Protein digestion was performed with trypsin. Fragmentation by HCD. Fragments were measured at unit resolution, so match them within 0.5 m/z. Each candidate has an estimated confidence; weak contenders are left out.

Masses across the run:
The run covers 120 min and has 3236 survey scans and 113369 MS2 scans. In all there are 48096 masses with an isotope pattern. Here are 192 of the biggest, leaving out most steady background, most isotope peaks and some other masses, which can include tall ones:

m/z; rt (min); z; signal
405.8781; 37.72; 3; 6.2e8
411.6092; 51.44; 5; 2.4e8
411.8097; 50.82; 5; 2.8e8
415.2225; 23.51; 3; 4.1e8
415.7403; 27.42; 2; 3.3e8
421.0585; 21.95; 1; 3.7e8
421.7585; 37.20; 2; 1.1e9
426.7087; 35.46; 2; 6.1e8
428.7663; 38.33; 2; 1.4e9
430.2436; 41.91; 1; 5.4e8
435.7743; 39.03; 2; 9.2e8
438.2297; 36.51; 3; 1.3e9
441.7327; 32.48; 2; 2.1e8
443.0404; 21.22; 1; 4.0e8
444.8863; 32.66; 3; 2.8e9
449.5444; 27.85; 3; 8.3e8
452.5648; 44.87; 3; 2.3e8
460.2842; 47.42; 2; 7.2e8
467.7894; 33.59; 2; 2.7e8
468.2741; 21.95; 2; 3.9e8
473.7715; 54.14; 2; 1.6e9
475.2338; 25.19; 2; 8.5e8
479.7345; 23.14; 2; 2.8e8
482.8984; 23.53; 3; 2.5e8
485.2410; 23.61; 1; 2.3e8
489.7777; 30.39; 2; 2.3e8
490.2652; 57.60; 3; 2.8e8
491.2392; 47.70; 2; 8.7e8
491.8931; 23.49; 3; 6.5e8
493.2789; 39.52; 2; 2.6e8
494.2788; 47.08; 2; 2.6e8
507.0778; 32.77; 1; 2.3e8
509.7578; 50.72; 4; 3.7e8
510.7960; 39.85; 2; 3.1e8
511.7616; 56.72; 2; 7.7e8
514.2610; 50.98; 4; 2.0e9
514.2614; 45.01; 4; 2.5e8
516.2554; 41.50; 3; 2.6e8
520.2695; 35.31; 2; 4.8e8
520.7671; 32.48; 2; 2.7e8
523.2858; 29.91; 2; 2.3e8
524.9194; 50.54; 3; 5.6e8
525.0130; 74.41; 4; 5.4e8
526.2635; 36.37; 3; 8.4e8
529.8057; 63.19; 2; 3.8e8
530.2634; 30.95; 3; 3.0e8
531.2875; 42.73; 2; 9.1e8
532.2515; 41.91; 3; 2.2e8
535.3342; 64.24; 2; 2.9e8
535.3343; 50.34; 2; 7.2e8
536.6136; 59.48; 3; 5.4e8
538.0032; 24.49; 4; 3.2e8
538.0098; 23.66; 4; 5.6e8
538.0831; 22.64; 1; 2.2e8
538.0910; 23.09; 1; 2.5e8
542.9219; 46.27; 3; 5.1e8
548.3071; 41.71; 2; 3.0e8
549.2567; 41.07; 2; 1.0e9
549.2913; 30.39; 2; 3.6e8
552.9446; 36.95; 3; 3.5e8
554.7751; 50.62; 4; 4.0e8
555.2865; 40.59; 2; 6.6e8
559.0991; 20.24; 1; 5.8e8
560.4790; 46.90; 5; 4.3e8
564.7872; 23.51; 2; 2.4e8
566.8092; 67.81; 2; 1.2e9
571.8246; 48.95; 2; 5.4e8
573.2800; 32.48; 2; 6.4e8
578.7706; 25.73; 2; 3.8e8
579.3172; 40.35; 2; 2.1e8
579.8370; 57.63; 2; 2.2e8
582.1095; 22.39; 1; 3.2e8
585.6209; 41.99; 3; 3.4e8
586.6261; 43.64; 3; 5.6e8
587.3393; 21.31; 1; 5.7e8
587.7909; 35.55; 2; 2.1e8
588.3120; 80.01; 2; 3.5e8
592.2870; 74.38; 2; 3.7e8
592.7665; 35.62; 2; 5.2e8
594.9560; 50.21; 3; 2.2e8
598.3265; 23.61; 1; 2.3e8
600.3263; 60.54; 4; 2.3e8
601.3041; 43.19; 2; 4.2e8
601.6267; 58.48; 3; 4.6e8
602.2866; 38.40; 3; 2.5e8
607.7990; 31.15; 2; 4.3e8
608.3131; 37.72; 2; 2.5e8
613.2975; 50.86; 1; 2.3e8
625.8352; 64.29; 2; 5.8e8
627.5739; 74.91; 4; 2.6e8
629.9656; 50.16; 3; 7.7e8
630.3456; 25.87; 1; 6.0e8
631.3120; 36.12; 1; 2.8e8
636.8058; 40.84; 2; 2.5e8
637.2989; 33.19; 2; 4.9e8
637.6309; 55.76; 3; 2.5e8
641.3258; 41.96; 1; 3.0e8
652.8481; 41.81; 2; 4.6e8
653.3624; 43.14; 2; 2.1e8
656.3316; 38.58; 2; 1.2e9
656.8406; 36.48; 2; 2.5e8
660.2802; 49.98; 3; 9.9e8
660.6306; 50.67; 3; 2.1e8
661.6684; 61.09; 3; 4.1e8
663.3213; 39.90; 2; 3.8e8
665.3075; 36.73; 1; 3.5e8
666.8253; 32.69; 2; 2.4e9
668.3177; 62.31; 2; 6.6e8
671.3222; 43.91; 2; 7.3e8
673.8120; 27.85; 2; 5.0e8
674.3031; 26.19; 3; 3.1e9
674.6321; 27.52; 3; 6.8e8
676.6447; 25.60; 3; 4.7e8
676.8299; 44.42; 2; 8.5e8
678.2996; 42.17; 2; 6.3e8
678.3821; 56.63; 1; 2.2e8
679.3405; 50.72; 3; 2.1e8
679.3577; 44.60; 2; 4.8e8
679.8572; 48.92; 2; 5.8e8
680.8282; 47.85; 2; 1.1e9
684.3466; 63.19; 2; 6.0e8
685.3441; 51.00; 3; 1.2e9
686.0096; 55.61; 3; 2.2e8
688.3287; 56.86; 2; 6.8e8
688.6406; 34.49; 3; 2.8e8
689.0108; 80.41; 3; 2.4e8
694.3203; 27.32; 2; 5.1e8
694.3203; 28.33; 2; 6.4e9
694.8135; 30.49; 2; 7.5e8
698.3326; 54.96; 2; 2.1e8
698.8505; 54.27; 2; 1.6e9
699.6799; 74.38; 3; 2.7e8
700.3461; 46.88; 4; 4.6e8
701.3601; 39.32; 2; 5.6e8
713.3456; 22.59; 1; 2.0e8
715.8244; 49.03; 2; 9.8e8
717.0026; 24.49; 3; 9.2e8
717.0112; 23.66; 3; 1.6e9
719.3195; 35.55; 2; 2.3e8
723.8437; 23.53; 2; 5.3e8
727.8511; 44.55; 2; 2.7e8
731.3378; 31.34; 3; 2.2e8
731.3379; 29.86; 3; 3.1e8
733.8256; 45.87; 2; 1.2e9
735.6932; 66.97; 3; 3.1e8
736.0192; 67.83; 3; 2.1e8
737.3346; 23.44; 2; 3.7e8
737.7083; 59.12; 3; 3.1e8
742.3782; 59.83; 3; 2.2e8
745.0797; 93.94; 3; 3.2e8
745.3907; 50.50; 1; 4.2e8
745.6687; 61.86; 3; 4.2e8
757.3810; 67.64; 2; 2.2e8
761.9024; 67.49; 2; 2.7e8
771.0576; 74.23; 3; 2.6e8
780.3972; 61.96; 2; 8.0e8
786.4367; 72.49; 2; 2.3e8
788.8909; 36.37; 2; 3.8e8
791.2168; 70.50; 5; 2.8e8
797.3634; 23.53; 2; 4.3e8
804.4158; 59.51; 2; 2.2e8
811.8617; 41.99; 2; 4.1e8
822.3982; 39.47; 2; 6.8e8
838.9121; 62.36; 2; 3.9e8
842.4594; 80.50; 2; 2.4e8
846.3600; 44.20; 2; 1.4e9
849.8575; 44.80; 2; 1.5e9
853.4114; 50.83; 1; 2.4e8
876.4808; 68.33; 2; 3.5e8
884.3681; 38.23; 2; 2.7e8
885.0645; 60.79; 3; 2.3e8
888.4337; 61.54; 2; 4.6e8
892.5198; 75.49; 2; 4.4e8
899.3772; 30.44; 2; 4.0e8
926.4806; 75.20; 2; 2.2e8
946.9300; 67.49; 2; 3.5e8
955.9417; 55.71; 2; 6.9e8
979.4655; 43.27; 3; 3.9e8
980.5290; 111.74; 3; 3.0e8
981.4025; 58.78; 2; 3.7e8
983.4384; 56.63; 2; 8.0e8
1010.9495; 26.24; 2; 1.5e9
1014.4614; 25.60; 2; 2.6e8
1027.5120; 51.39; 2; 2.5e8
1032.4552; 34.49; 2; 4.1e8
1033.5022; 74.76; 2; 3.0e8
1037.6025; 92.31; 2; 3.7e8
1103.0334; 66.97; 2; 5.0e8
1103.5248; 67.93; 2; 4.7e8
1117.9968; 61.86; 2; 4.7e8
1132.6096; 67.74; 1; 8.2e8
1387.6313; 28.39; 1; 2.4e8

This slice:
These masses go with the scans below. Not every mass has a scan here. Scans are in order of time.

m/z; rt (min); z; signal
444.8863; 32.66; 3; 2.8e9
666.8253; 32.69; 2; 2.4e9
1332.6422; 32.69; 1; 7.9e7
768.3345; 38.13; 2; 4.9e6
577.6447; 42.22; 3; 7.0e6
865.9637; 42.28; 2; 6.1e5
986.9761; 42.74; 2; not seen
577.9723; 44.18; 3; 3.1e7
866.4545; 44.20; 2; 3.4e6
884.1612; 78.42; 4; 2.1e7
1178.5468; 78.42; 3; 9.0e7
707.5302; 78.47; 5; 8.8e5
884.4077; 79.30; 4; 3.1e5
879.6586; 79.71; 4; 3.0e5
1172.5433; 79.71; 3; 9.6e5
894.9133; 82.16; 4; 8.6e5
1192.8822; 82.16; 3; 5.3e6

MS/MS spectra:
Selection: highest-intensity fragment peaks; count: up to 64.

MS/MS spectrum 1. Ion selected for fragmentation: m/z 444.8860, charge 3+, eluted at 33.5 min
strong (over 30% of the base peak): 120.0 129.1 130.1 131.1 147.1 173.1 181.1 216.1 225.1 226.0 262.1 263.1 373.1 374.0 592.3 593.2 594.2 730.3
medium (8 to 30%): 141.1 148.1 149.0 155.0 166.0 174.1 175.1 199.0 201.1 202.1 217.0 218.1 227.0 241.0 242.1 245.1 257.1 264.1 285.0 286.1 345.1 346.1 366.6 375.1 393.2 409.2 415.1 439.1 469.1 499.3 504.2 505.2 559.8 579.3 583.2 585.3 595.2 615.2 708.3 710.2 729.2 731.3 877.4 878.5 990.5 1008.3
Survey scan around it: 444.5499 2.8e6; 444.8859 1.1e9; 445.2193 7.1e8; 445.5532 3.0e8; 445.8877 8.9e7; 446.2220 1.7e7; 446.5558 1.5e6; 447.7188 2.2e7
Ions assigned: y1 147.1 | y8(3+) 373.1 | b3 345.1 | b3(2+) 173.1 | b9(2+) 594.2 | y1-H2O 129.1 | b6(2+) or y5(2+) 366.6
Likeliest peptide: ESKTREYYEK
How sure: fairly confident, 95%

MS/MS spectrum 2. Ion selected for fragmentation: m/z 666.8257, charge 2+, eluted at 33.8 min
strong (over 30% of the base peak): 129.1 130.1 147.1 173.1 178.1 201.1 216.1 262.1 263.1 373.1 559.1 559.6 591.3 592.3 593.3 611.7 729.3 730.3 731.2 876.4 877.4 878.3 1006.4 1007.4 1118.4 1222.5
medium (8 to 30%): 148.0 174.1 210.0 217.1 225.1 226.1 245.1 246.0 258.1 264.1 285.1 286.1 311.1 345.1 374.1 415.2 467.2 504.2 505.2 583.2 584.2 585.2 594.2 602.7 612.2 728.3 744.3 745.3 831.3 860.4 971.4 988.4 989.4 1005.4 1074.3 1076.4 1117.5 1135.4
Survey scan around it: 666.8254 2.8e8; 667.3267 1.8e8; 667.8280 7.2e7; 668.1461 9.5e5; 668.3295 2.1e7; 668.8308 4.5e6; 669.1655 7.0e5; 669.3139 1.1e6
Ions assigned: y1 147.1 | y2 262.1 | y4 504.2 | y5 591.3 | y6 728.3 | b2 201.1 | b7(2+) 415.2 | y1-H2O 129.1 | y2-NH3 245.1 | b3-H2O 311.1 | a2 173.1
Likeliest peptide: LSQEFHSLEDK
How sure: fairly confident, 90%
Alternatives: ESKTREYYEK, doubtful, 5%
The evidence is split between these peptides.

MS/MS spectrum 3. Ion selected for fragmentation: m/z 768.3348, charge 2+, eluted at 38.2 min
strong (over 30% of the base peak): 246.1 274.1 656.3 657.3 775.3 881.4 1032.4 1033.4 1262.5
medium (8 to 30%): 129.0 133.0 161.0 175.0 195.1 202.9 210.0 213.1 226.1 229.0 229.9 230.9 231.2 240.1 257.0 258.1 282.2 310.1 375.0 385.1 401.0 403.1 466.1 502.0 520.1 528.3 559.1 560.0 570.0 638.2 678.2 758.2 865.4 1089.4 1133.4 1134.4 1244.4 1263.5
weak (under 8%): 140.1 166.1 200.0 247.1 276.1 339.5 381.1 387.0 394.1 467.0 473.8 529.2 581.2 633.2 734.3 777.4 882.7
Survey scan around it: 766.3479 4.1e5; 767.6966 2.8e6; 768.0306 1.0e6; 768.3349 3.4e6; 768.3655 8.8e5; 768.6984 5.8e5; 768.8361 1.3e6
Ions assigned: y1 175.0 | y3 466.1 | y4 581.2 | y5 678.2 | y6 775.3 | y8 1032.4 | y9 1133.4 | y10 1262.5 | b2 274.1 | b3 403.1 | y10-H2O 1244.4 | b2-NH3 257.0 | b3-H2O 385.1 | a1 133.0 | a2 246.1 | a3 375.0 | y3+i 467.0 | y8+i 1033.4 | y10+i 1263.5
Likeliest peptide: C[+57.0215]IETPC[+57.0215]PPDYQR
How sure: confident, 99%

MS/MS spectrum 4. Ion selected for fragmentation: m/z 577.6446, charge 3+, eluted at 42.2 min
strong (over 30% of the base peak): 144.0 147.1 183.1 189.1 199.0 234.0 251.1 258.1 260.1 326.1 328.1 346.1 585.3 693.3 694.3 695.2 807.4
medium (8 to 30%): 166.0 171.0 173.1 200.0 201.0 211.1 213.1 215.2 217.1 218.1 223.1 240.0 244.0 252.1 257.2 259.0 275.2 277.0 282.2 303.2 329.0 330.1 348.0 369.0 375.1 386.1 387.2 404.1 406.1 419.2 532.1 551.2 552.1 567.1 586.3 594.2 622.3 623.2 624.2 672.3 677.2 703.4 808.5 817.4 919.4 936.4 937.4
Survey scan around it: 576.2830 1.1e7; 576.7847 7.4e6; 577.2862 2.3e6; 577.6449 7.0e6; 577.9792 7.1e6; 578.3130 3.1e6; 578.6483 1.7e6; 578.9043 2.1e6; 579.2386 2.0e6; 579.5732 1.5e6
Ions assigned: y1 147.1 | y2 260.1 | y3 375.1 | y5 585.3 | y6 672.3 | b2 251.1 | b7 703.4 | b8 817.4 | b12(2+) 622.3 | a2 223.1
Likeliest peptide: LHPIANGNNQSPIDIK
How sure: confident, 99%

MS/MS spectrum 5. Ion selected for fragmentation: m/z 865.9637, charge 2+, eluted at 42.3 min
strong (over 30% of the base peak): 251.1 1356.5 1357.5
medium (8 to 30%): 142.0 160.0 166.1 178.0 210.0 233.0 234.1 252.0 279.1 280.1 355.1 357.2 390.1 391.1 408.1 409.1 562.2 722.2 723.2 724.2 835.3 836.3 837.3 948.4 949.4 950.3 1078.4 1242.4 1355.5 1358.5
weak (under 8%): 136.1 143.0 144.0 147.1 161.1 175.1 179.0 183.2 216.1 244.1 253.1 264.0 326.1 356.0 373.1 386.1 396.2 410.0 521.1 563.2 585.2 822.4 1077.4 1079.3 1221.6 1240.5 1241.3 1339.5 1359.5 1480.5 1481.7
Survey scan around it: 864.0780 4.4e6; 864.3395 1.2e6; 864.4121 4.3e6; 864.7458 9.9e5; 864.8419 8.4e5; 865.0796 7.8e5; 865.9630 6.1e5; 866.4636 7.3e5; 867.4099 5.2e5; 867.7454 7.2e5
Same neutral mass as scan 4, in a different charge state and at about the same time. Recurring here: scan 4's b2, y1 and y5.
Ions assigned: y1 147.1 | y5 585.2 | b2 251.1 | b13 1356.5 | y3-H2O 357.2 | b2-H2O 233.0 | b2-NH3 234.1
Likeliest peptide: LHPIANGNNQSPIDIK
How sure: fairly confident, 90%

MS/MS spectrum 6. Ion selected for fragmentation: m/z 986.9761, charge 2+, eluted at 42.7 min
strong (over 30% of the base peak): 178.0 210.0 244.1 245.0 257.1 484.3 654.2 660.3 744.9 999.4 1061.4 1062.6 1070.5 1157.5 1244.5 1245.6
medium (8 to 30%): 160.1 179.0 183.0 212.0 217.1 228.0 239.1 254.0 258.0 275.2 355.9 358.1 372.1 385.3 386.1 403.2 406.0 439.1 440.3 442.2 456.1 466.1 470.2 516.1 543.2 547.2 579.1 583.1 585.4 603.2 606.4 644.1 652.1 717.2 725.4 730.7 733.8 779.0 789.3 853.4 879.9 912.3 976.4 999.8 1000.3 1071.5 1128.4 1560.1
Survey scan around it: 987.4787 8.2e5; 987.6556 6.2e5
Ions assigned: y2 275.2 | y3 403.2 | y4 516.1 | y5 603.2 | y6 660.3 | y7 789.3 | y9 999.4 | y10 1070.5 | y11 1157.5 | y11(2+) 579.1 | y12 1244.5 | b2 245.0 | b3 358.1 | y2-H2O 257.1 | b4-NH3 456.1 | b5-H2O 583.1 | a2 217.1 | y10+i 1071.5 | y12+i 1245.6
Likeliest peptide: DEIDQQSSAPLEGSLQQK
How sure: confident, 99%

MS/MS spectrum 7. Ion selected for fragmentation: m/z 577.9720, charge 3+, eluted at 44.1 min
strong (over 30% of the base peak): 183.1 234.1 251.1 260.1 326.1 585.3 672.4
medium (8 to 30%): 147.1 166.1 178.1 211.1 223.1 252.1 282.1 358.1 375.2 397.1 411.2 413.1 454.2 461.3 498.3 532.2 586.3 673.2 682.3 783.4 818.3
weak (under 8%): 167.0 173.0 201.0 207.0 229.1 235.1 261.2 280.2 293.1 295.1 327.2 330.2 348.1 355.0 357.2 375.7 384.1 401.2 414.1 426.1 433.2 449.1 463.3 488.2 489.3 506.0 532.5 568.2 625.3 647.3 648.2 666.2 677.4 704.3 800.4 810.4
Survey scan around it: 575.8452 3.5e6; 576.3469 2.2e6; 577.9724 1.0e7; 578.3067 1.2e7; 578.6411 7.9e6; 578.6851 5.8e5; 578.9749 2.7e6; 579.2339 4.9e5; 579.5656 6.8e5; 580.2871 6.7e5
Against scan 5, this peptide measures about 0.98 Da heavier. Recurring here: scan 5's b2, y1 and y5.
Ions assigned: y1 147.1 | y2 260.1 | y3 375.2 | y4 488.2 | y5 585.3 | y6 672.4 | y7 800.4 | b2 251.1 | b3 348.1 | b4 461.3 | b5 532.2 | b6 647.3 | b7 704.3 | b8 818.3 | y3-H2O 357.2 | y3-NH3 358.1 | y7-NH3 783.4 | b3-H2O 330.2 | a2 223.1 | a4 433.2 | y5+i 586.3 | y6+i 673.2
Likeliest peptide: LHPIAN[+0.9840]GNNQSPIDIK
How sure: fairly confident, 95%

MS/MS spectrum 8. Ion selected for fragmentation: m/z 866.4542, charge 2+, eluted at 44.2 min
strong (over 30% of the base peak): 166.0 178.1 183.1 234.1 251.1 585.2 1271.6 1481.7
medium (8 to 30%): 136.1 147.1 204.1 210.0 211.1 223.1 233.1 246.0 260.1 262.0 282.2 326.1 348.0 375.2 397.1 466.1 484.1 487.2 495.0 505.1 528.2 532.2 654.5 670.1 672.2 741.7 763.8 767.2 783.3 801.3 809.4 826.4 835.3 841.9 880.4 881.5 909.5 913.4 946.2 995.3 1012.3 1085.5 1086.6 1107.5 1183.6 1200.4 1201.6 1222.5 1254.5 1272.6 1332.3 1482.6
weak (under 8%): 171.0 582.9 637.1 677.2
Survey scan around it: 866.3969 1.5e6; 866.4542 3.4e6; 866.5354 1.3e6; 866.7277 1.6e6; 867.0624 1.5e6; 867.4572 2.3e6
Ions assigned: y1 147.1 | y2 260.1 | y3 375.2 | y5 585.2 | y6 672.2 | y7 801.3 | y11 1200.4 | y12 1271.6 | y14 1481.7 | b2 251.1 | b3 348.0 | b5 532.2 | y7-H2O 783.3 | y11-NH3 1183.6 | y12-NH3 1254.5 | b2-H2O 233.1 | b9-H2O 913.4 | a2 223.1 | y12+i 1272.6 | y14+i 1482.6
Likeliest peptide: LHPIANGNNQ[+0.9840]SPIDIK
How sure: tentative, 45%
Alternatives: LHPIAN[+0.9840]GNNQSPIDIK, doubtful, 35%; LHPIANGN[+0.9840]NQSPIDIK, doubtful, 10%; LHPIANGNN[+0.9840]QSPIDIK, doubtful, 5%
Same sequence; the site is what is uncertain.

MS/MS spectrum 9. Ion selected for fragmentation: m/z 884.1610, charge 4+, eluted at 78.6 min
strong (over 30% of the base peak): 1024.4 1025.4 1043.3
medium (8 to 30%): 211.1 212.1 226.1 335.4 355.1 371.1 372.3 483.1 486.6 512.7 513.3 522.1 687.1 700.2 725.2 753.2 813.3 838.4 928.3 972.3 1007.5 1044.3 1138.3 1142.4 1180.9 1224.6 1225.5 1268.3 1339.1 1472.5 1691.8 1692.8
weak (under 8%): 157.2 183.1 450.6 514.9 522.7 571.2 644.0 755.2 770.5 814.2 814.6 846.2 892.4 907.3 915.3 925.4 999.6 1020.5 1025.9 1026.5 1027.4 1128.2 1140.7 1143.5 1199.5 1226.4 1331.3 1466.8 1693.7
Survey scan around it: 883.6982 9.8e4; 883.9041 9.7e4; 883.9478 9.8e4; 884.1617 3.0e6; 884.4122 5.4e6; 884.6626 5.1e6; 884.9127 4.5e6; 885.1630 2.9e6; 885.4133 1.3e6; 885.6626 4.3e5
Ions assigned: y4 483.1 | y6 700.2 | y7 813.3 | y9 1024.4 | y9(2+) 512.7 | y11 1224.6 | y13 1466.8 | y15 1691.8 | b5 687.1 | b7 915.3 | b8 972.3 | b8(2+) 486.6 | b9 1043.3 | b9(2+) 522.1 | b10 1142.4 | b11 1199.5 | b13 1472.5 | y1-H2O 157.2 | y7+i 814.2 | y9+i 1025.4 | b9+i 1044.3 | b10+i 1143.5 | y11+i 1225.5 | y15+i 1692.8
Likeliest peptide: HQC[+57.0215]TC[+57.0215]IDGAVGC[+57.0215]IPLC[+57.0215]PQELSLPNLGC[+57.0215]PNPR
How sure: fairly confident, 90%

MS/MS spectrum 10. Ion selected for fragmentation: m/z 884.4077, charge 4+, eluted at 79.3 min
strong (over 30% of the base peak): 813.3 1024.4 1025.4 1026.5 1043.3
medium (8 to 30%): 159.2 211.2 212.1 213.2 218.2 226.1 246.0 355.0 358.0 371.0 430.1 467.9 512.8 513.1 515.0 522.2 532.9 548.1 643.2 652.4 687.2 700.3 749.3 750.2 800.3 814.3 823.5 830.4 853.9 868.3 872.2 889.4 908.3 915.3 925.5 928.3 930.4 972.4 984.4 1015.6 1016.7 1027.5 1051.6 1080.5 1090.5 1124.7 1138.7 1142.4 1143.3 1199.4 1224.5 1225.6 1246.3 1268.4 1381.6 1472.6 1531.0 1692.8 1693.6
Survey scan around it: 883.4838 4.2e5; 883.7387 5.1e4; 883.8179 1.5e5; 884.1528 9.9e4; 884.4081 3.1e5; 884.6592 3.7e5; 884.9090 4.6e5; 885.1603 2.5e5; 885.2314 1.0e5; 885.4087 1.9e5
Compared with scan 9, this peptide measures about 0.99 Da heavier. Recurring here: scan 9's b7, b8, b9, b9(2+), b10, b13, y6 and y7.
Ions assigned: y5 643.2 | y6 700.3 | y7 813.3 | y8 928.3 | y9 1025.4 | y11 1225.6 | y15 1692.8 | b5 687.2 | b6 800.3 | b7 915.3 | b8 972.4 | b9 1043.3 | b9(2+) 522.2 | b10 1142.4 | b13 1472.6 | y9(2+) or b9-H2O(2+) 513.1 | b11 or b21(2+) 1199.4 | y7+i 814.3 | y9+i 1026.5
Likeliest peptide: HQC[+57.0215]TC[+57.0215]IDGAVGC[+57.0215]IPLC[+57.0215]PQELSLPN[+0.9840]LGC[+57.0215]PNPR
How sure: fairly confident, 95%

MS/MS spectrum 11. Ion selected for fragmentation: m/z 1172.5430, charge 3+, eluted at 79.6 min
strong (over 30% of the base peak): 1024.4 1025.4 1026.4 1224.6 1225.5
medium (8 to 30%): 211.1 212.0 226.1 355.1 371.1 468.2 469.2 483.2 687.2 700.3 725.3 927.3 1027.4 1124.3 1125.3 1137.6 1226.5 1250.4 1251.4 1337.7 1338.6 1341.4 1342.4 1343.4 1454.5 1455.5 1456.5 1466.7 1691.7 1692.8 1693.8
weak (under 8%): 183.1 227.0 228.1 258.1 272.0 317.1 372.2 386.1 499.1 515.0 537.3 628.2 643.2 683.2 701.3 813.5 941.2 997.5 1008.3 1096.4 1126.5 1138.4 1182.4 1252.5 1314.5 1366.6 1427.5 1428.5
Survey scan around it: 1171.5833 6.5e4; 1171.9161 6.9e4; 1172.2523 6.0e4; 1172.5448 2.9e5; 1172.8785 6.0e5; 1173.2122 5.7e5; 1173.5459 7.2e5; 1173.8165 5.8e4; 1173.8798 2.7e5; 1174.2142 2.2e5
Against scan 9, this peptide measures about 18.01 Da lighter. Shared peaks include that scan's b5, y4, y6, y7, y9, y11, y13 and y15. Shifted by that mass: scan 9's b10 to 1124.3, b13 to 1454.5.
Ions assigned: y3 386.1 | y4 483.2 | y5 643.2 | y6 700.3 | y7 813.5 | y8 927.3 | y9 1024.4 | y11 1224.6 | y12 1337.7 | y13 1466.7 | y15 1691.7 | b5 687.2 | b10 1124.3 | b12 1341.4 | b13 1454.5 | y6-NH3 683.2 | b9-NH3 1008.3 | a4 499.1 | a10 1096.4 | b18(2+) or b9 1025.4 | y10 or b20-H2O(2+) 1137.6 | b10+i 1125.3 | y11+i 1225.5 | b13+i 1455.5 | y15+i 1692.8
Likeliest peptide: HQC[+57.0215]TC[+57.0215]ID[-18.0106]GAVGC[+57.0215]IPLC[+57.0215]PQELSLPNLGC[+57.0215]PNPR
How sure: leaning, 80%

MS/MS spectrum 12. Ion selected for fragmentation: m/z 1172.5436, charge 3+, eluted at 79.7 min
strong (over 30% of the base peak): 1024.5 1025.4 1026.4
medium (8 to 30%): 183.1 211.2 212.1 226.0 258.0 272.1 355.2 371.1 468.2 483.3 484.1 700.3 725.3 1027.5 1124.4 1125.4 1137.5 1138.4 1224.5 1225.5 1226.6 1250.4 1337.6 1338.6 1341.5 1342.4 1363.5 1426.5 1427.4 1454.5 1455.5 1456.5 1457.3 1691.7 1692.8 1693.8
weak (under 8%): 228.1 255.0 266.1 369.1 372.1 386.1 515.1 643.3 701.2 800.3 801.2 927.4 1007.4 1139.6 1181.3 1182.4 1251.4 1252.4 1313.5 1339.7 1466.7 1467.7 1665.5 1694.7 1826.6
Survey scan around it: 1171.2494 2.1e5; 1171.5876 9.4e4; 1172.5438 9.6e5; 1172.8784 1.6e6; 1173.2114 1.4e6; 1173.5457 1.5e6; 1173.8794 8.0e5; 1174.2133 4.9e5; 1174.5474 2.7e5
Compared with scan 9, the neutral mass is about 18.01 Da lighter. Shared peaks include that scan's y4, y6, y9, y11, y13 and y15. Moved by the same mass: scan 9's b10 to 1124.4, b13 to 1454.5.
Ions assigned: y2 272.1 | y3 386.1 | y4 483.3 | y5 643.3 | y6 700.3 | y8 927.4 | y9 1024.5 | y10 1137.5 | y11 1224.5 | y12 1337.6 | y13 1466.7 | y15 1691.7 | b2 266.1 | b6 800.3 | b10 1124.4 | b12 1341.5 | b13 1454.5 | y3-NH3 369.1 | a12 1313.5 | a13 1426.5 | y4+i 484.1 | y6+i 701.2 | b10+i 1125.4 | y12+i 1338.6 | y13+i 1467.7
Likeliest peptide: HQC[+57.0215]TC[+57.0215]ID[-18.0106]GAVGC[+57.0215]IPLC[+57.0215]PQELSLPNLGC[+57.0215]PNPR
How sure: fairly confident, 85%

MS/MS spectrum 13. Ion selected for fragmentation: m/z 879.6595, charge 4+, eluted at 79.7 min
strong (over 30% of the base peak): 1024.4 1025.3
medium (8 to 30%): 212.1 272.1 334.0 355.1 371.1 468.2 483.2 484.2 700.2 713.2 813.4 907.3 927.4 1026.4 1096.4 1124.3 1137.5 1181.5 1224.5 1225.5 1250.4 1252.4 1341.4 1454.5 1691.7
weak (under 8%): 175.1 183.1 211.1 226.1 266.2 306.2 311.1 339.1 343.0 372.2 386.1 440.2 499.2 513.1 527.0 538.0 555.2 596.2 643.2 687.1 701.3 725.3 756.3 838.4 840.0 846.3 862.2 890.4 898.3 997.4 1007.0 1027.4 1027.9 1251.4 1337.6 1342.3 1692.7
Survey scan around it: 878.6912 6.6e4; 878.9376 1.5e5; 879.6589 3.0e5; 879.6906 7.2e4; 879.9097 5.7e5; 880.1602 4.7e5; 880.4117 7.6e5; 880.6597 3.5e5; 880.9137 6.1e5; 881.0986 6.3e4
The same neutral mass as scan 12, at another charge and at about the same time. Recurring here: that scan's y5, y6, y8, y9, y10, y11, y12 and y15.
Ions assigned: y1 175.1 | y2 272.1 | y3 386.1 | y4 483.2 | y5 643.2 | y6 700.2 | y7 813.4 | y8 927.4 | y9 1024.4 | y10 1137.5 | y11 1224.5 | y12 1337.6 | y15 1691.7 | y15(2+) 846.3 | b2 266.2 | b4 527.0 | b5 687.1 | b10 1124.3 | b12 1341.4 | b13 1454.5 | a4 499.2 | a9 997.4 | a10 1096.4 | y6+i 701.3 | y11+i 1225.5 | b12+i 1342.3 | y15+i 1692.7
Likeliest peptide: HQC[+57.0215]TC[+57.0215]ID[-18.0106]GAVGC[+57.0215]IPLC[+57.0215]PQELSLPNLGC[+57.0215]PNPR
How sure: leaning, 80%

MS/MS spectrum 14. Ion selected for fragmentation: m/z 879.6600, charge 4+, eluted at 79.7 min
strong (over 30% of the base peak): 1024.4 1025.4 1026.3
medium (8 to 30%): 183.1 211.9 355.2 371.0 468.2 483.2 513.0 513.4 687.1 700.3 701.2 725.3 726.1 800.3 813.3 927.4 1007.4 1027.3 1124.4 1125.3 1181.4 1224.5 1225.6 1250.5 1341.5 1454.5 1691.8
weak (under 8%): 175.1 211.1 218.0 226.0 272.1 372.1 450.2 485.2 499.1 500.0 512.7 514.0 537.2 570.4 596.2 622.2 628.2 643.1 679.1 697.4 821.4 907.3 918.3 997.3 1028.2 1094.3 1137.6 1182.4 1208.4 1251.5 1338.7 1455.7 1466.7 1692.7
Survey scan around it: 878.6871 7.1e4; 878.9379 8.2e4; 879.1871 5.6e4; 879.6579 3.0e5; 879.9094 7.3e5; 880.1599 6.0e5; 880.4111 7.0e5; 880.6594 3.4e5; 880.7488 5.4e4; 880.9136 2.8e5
The same neutral mass as scan 12, at another charge and at about the same time. Recurring here: that scan's y5, y6, y8, y9, y10, y11, y13 and y15.
Ions assigned: y1 175.1 | y2 272.1 | y4 483.2 | y5 643.1 | y6 700.3 | y7 813.3 | y8 927.4 | y9 1024.4 | y9(2+) 512.7 | y10 1137.6 | y11 1224.5 | y13 1466.7 | y15 1691.8 | b5 687.1 | b6 800.3 | b9(2+) 513.4 | b10 1124.4 | b11 1181.4 | b12 1341.5 | b13 1454.5 | a4 499.1 | y9-NH3 or b9-H2O 1007.4 | b18(2+) or b9 1025.4 | y6+i 701.2 | b11+i 1182.4 | y11+i 1225.6 | b13+i 1455.7 | y15+i 1692.7
Likeliest peptide: HQC[+57.0215]TC[+57.0215]ID[-18.0106]GAVGC[+57.0215]IPLC[+57.0215]PQELSLPNLGC[+57.0215]PNPR
How sure: fairly confident, 85%

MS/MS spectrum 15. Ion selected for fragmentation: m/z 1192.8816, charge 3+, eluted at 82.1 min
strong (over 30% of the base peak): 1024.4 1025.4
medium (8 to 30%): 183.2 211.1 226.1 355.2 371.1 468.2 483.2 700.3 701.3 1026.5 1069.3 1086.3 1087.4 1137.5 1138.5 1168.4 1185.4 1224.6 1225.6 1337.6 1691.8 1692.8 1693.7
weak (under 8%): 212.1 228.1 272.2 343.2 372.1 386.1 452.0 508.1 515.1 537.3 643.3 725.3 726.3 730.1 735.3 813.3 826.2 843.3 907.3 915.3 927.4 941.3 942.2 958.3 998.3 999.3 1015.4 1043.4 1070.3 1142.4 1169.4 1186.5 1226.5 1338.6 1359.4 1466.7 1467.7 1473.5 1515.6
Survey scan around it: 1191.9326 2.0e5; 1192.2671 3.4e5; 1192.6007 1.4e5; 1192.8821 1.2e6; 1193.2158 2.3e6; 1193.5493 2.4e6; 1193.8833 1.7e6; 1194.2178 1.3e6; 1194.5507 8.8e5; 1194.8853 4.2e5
Against scan 9, the neutral mass is about 43.01 Da heavier. Shared peaks include scan 9's y4, y6, y7, y9, y11, y13 and y15. Moved by the same mass, divided by the ion's charge: that scan's b5 to 730.1, b7 to 958.3, b8 to 1015.4, b8(2+) to 508.1, b9 to 1086.3.
Ions assigned: y2 272.2 | y3 386.1 | y4 483.2 | y5 643.3 | y6 700.3 | y7 813.3 | y8 927.4 | y9 1024.4 | y10 1137.5 | y11 1224.6 | y12 1337.6 | y13 1466.7 | y15 1691.8 | b5 730.1 | b6 843.3 | b7 958.3 | b8 1015.4 | b8(2+) 508.1 | b9 1086.3 | b10 1185.4 | b13 1515.6 | b3-NH3 452.0 | b3-H2O(2+) 226.1 | b6-NH3 826.2 | b7-NH3 941.3 | b8-NH3 998.3 | b9-NH3 1069.3 | b10-NH3 or y20(2+) 1168.4 | y6+i 701.3 | b7-NH3+i 942.2 | b8-NH3+i 999.3 | y9+i 1025.4 | b9-NH3+i 1070.3 | b9+i 1087.4 | y10+i 1138.5 | b10+i 1186.5 | y11+i 1225.6 | y12+i 1338.6 | y15+i 1692.8
Likeliest peptide: [+43.0058]-HQC[+57.0215]TC[+57.0215]IDGAVGC[+57.0215]IPLC[+57.0215]PQELSLPNLGC[+57.0215]PNPR
How sure: fairly confident, 85%

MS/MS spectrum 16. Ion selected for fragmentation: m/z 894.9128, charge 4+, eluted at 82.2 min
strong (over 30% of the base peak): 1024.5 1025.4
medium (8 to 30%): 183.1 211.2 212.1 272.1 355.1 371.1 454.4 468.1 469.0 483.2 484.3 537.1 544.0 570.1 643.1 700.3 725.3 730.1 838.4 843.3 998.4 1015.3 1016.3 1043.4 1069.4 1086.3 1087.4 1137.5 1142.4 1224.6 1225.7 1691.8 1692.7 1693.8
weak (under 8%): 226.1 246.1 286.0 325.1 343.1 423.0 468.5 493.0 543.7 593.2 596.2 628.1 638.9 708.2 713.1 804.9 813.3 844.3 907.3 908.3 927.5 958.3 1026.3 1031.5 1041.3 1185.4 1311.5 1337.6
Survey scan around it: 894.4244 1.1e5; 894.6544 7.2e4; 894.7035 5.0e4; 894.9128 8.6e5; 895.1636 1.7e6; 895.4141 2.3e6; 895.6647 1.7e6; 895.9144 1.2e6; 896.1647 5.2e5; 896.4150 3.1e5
The same neutral mass as scan 15, at another charge and at about the same time. Shared peaks include that scan's y6, y7, y8, y9, y10, y11, y12 and y15.
Ions assigned: y2 272.1 | y4 483.2 | y5 643.1 | y6 700.3 | y7 813.3 | y8 927.5 | y9 1024.5 | y10 1137.5 | y11 1224.6 | y12 1337.6 | y15 1691.8 | y18(2+) 1031.5 | b4 570.1 | b4(2+) 286.0 | b5 730.1 | b6 843.3 | b7 958.3 | b8 1015.3 | b9 1086.3 | b9(2+) 544.0 | b10 1185.4 | b10(2+) 593.2 | b5-NH3 713.1 | b8-NH3 998.4 | b9-NH3 1069.4 | b6+i 844.3 | b8+i 1016.3 | y9+i 1025.4 | b9+i 1087.4 | y11+i 1225.7 | y15+i 1692.7
Likeliest peptide: [+43.0058]-HQC[+57.0215]TC[+57.0215]IDGAVGC[+57.0215]IPLC[+57.0215]PQELSLPNLGC[+57.0215]PNPR
How sure: fairly confident, 85%

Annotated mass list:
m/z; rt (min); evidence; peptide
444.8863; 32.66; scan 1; ESKTREYYEK
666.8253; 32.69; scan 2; LSQEFHSLEDK
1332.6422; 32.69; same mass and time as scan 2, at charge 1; LSQEFHSLEDK
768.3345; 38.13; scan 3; C[+57.0215]IETPC[+57.0215]PPDYQR
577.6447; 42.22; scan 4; LHPIANGNNQSPIDIK
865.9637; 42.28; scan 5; LHPIANGNNQSPIDIK
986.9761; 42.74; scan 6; DEIDQQSSAPLEGSLQQK
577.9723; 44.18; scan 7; LHPIAN[+0.9840]GNNQSPIDIK
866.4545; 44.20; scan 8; LHPIANGNNQ[+0.9840]SPIDIK (site uncertain)
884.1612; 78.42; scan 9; HQC[+57.0215]TC[+57.0215]IDGAVGC[+57.0215]IPLC[+57.0215]PQELSLPNLGC[+57.0215]PNPR
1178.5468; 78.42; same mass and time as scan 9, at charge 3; HQC[+57.0215]TC[+57.0215]IDGAVGC[+57.0215]IPLC[+57.0215]PQELSLPNLGC[+57.0215]PNPR
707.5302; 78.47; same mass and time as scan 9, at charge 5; HQC[+57.0215]TC[+57.0215]IDGAVGC[+57.0215]IPLC[+57.0215]PQELSLPNLGC[+57.0215]PNPR
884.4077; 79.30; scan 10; HQC[+57.0215]TC[+57.0215]IDGAVGC[+57.0215]IPLC[+57.0215]PQELSLPN[+0.9840]LGC[+57.0215]PNPR
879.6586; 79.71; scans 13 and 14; HQC[+57.0215]TC[+57.0215]ID[-18.0106]GAVGC[+57.0215]IPLC[+57.0215]PQELSLPNLGC[+57.0215]PNPR
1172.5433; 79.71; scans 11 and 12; HQC[+57.0215]TC[+57.0215]ID[-18.0106]GAVGC[+57.0215]IPLC[+57.0215]PQELSLPNLGC[+57.0215]PNPR
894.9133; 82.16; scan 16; [+43.0058]-HQC[+57.0215]TC[+57.0215]IDGAVGC[+57.0215]IPLC[+57.0215]PQELSLPNLGC[+57.0215]PNPR
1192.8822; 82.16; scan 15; [+43.0058]-HQC[+57.0215]TC[+57.0215]IDGAVGC[+57.0215]IPLC[+57.0215]PQELSLPNLGC[+57.0215]PNPR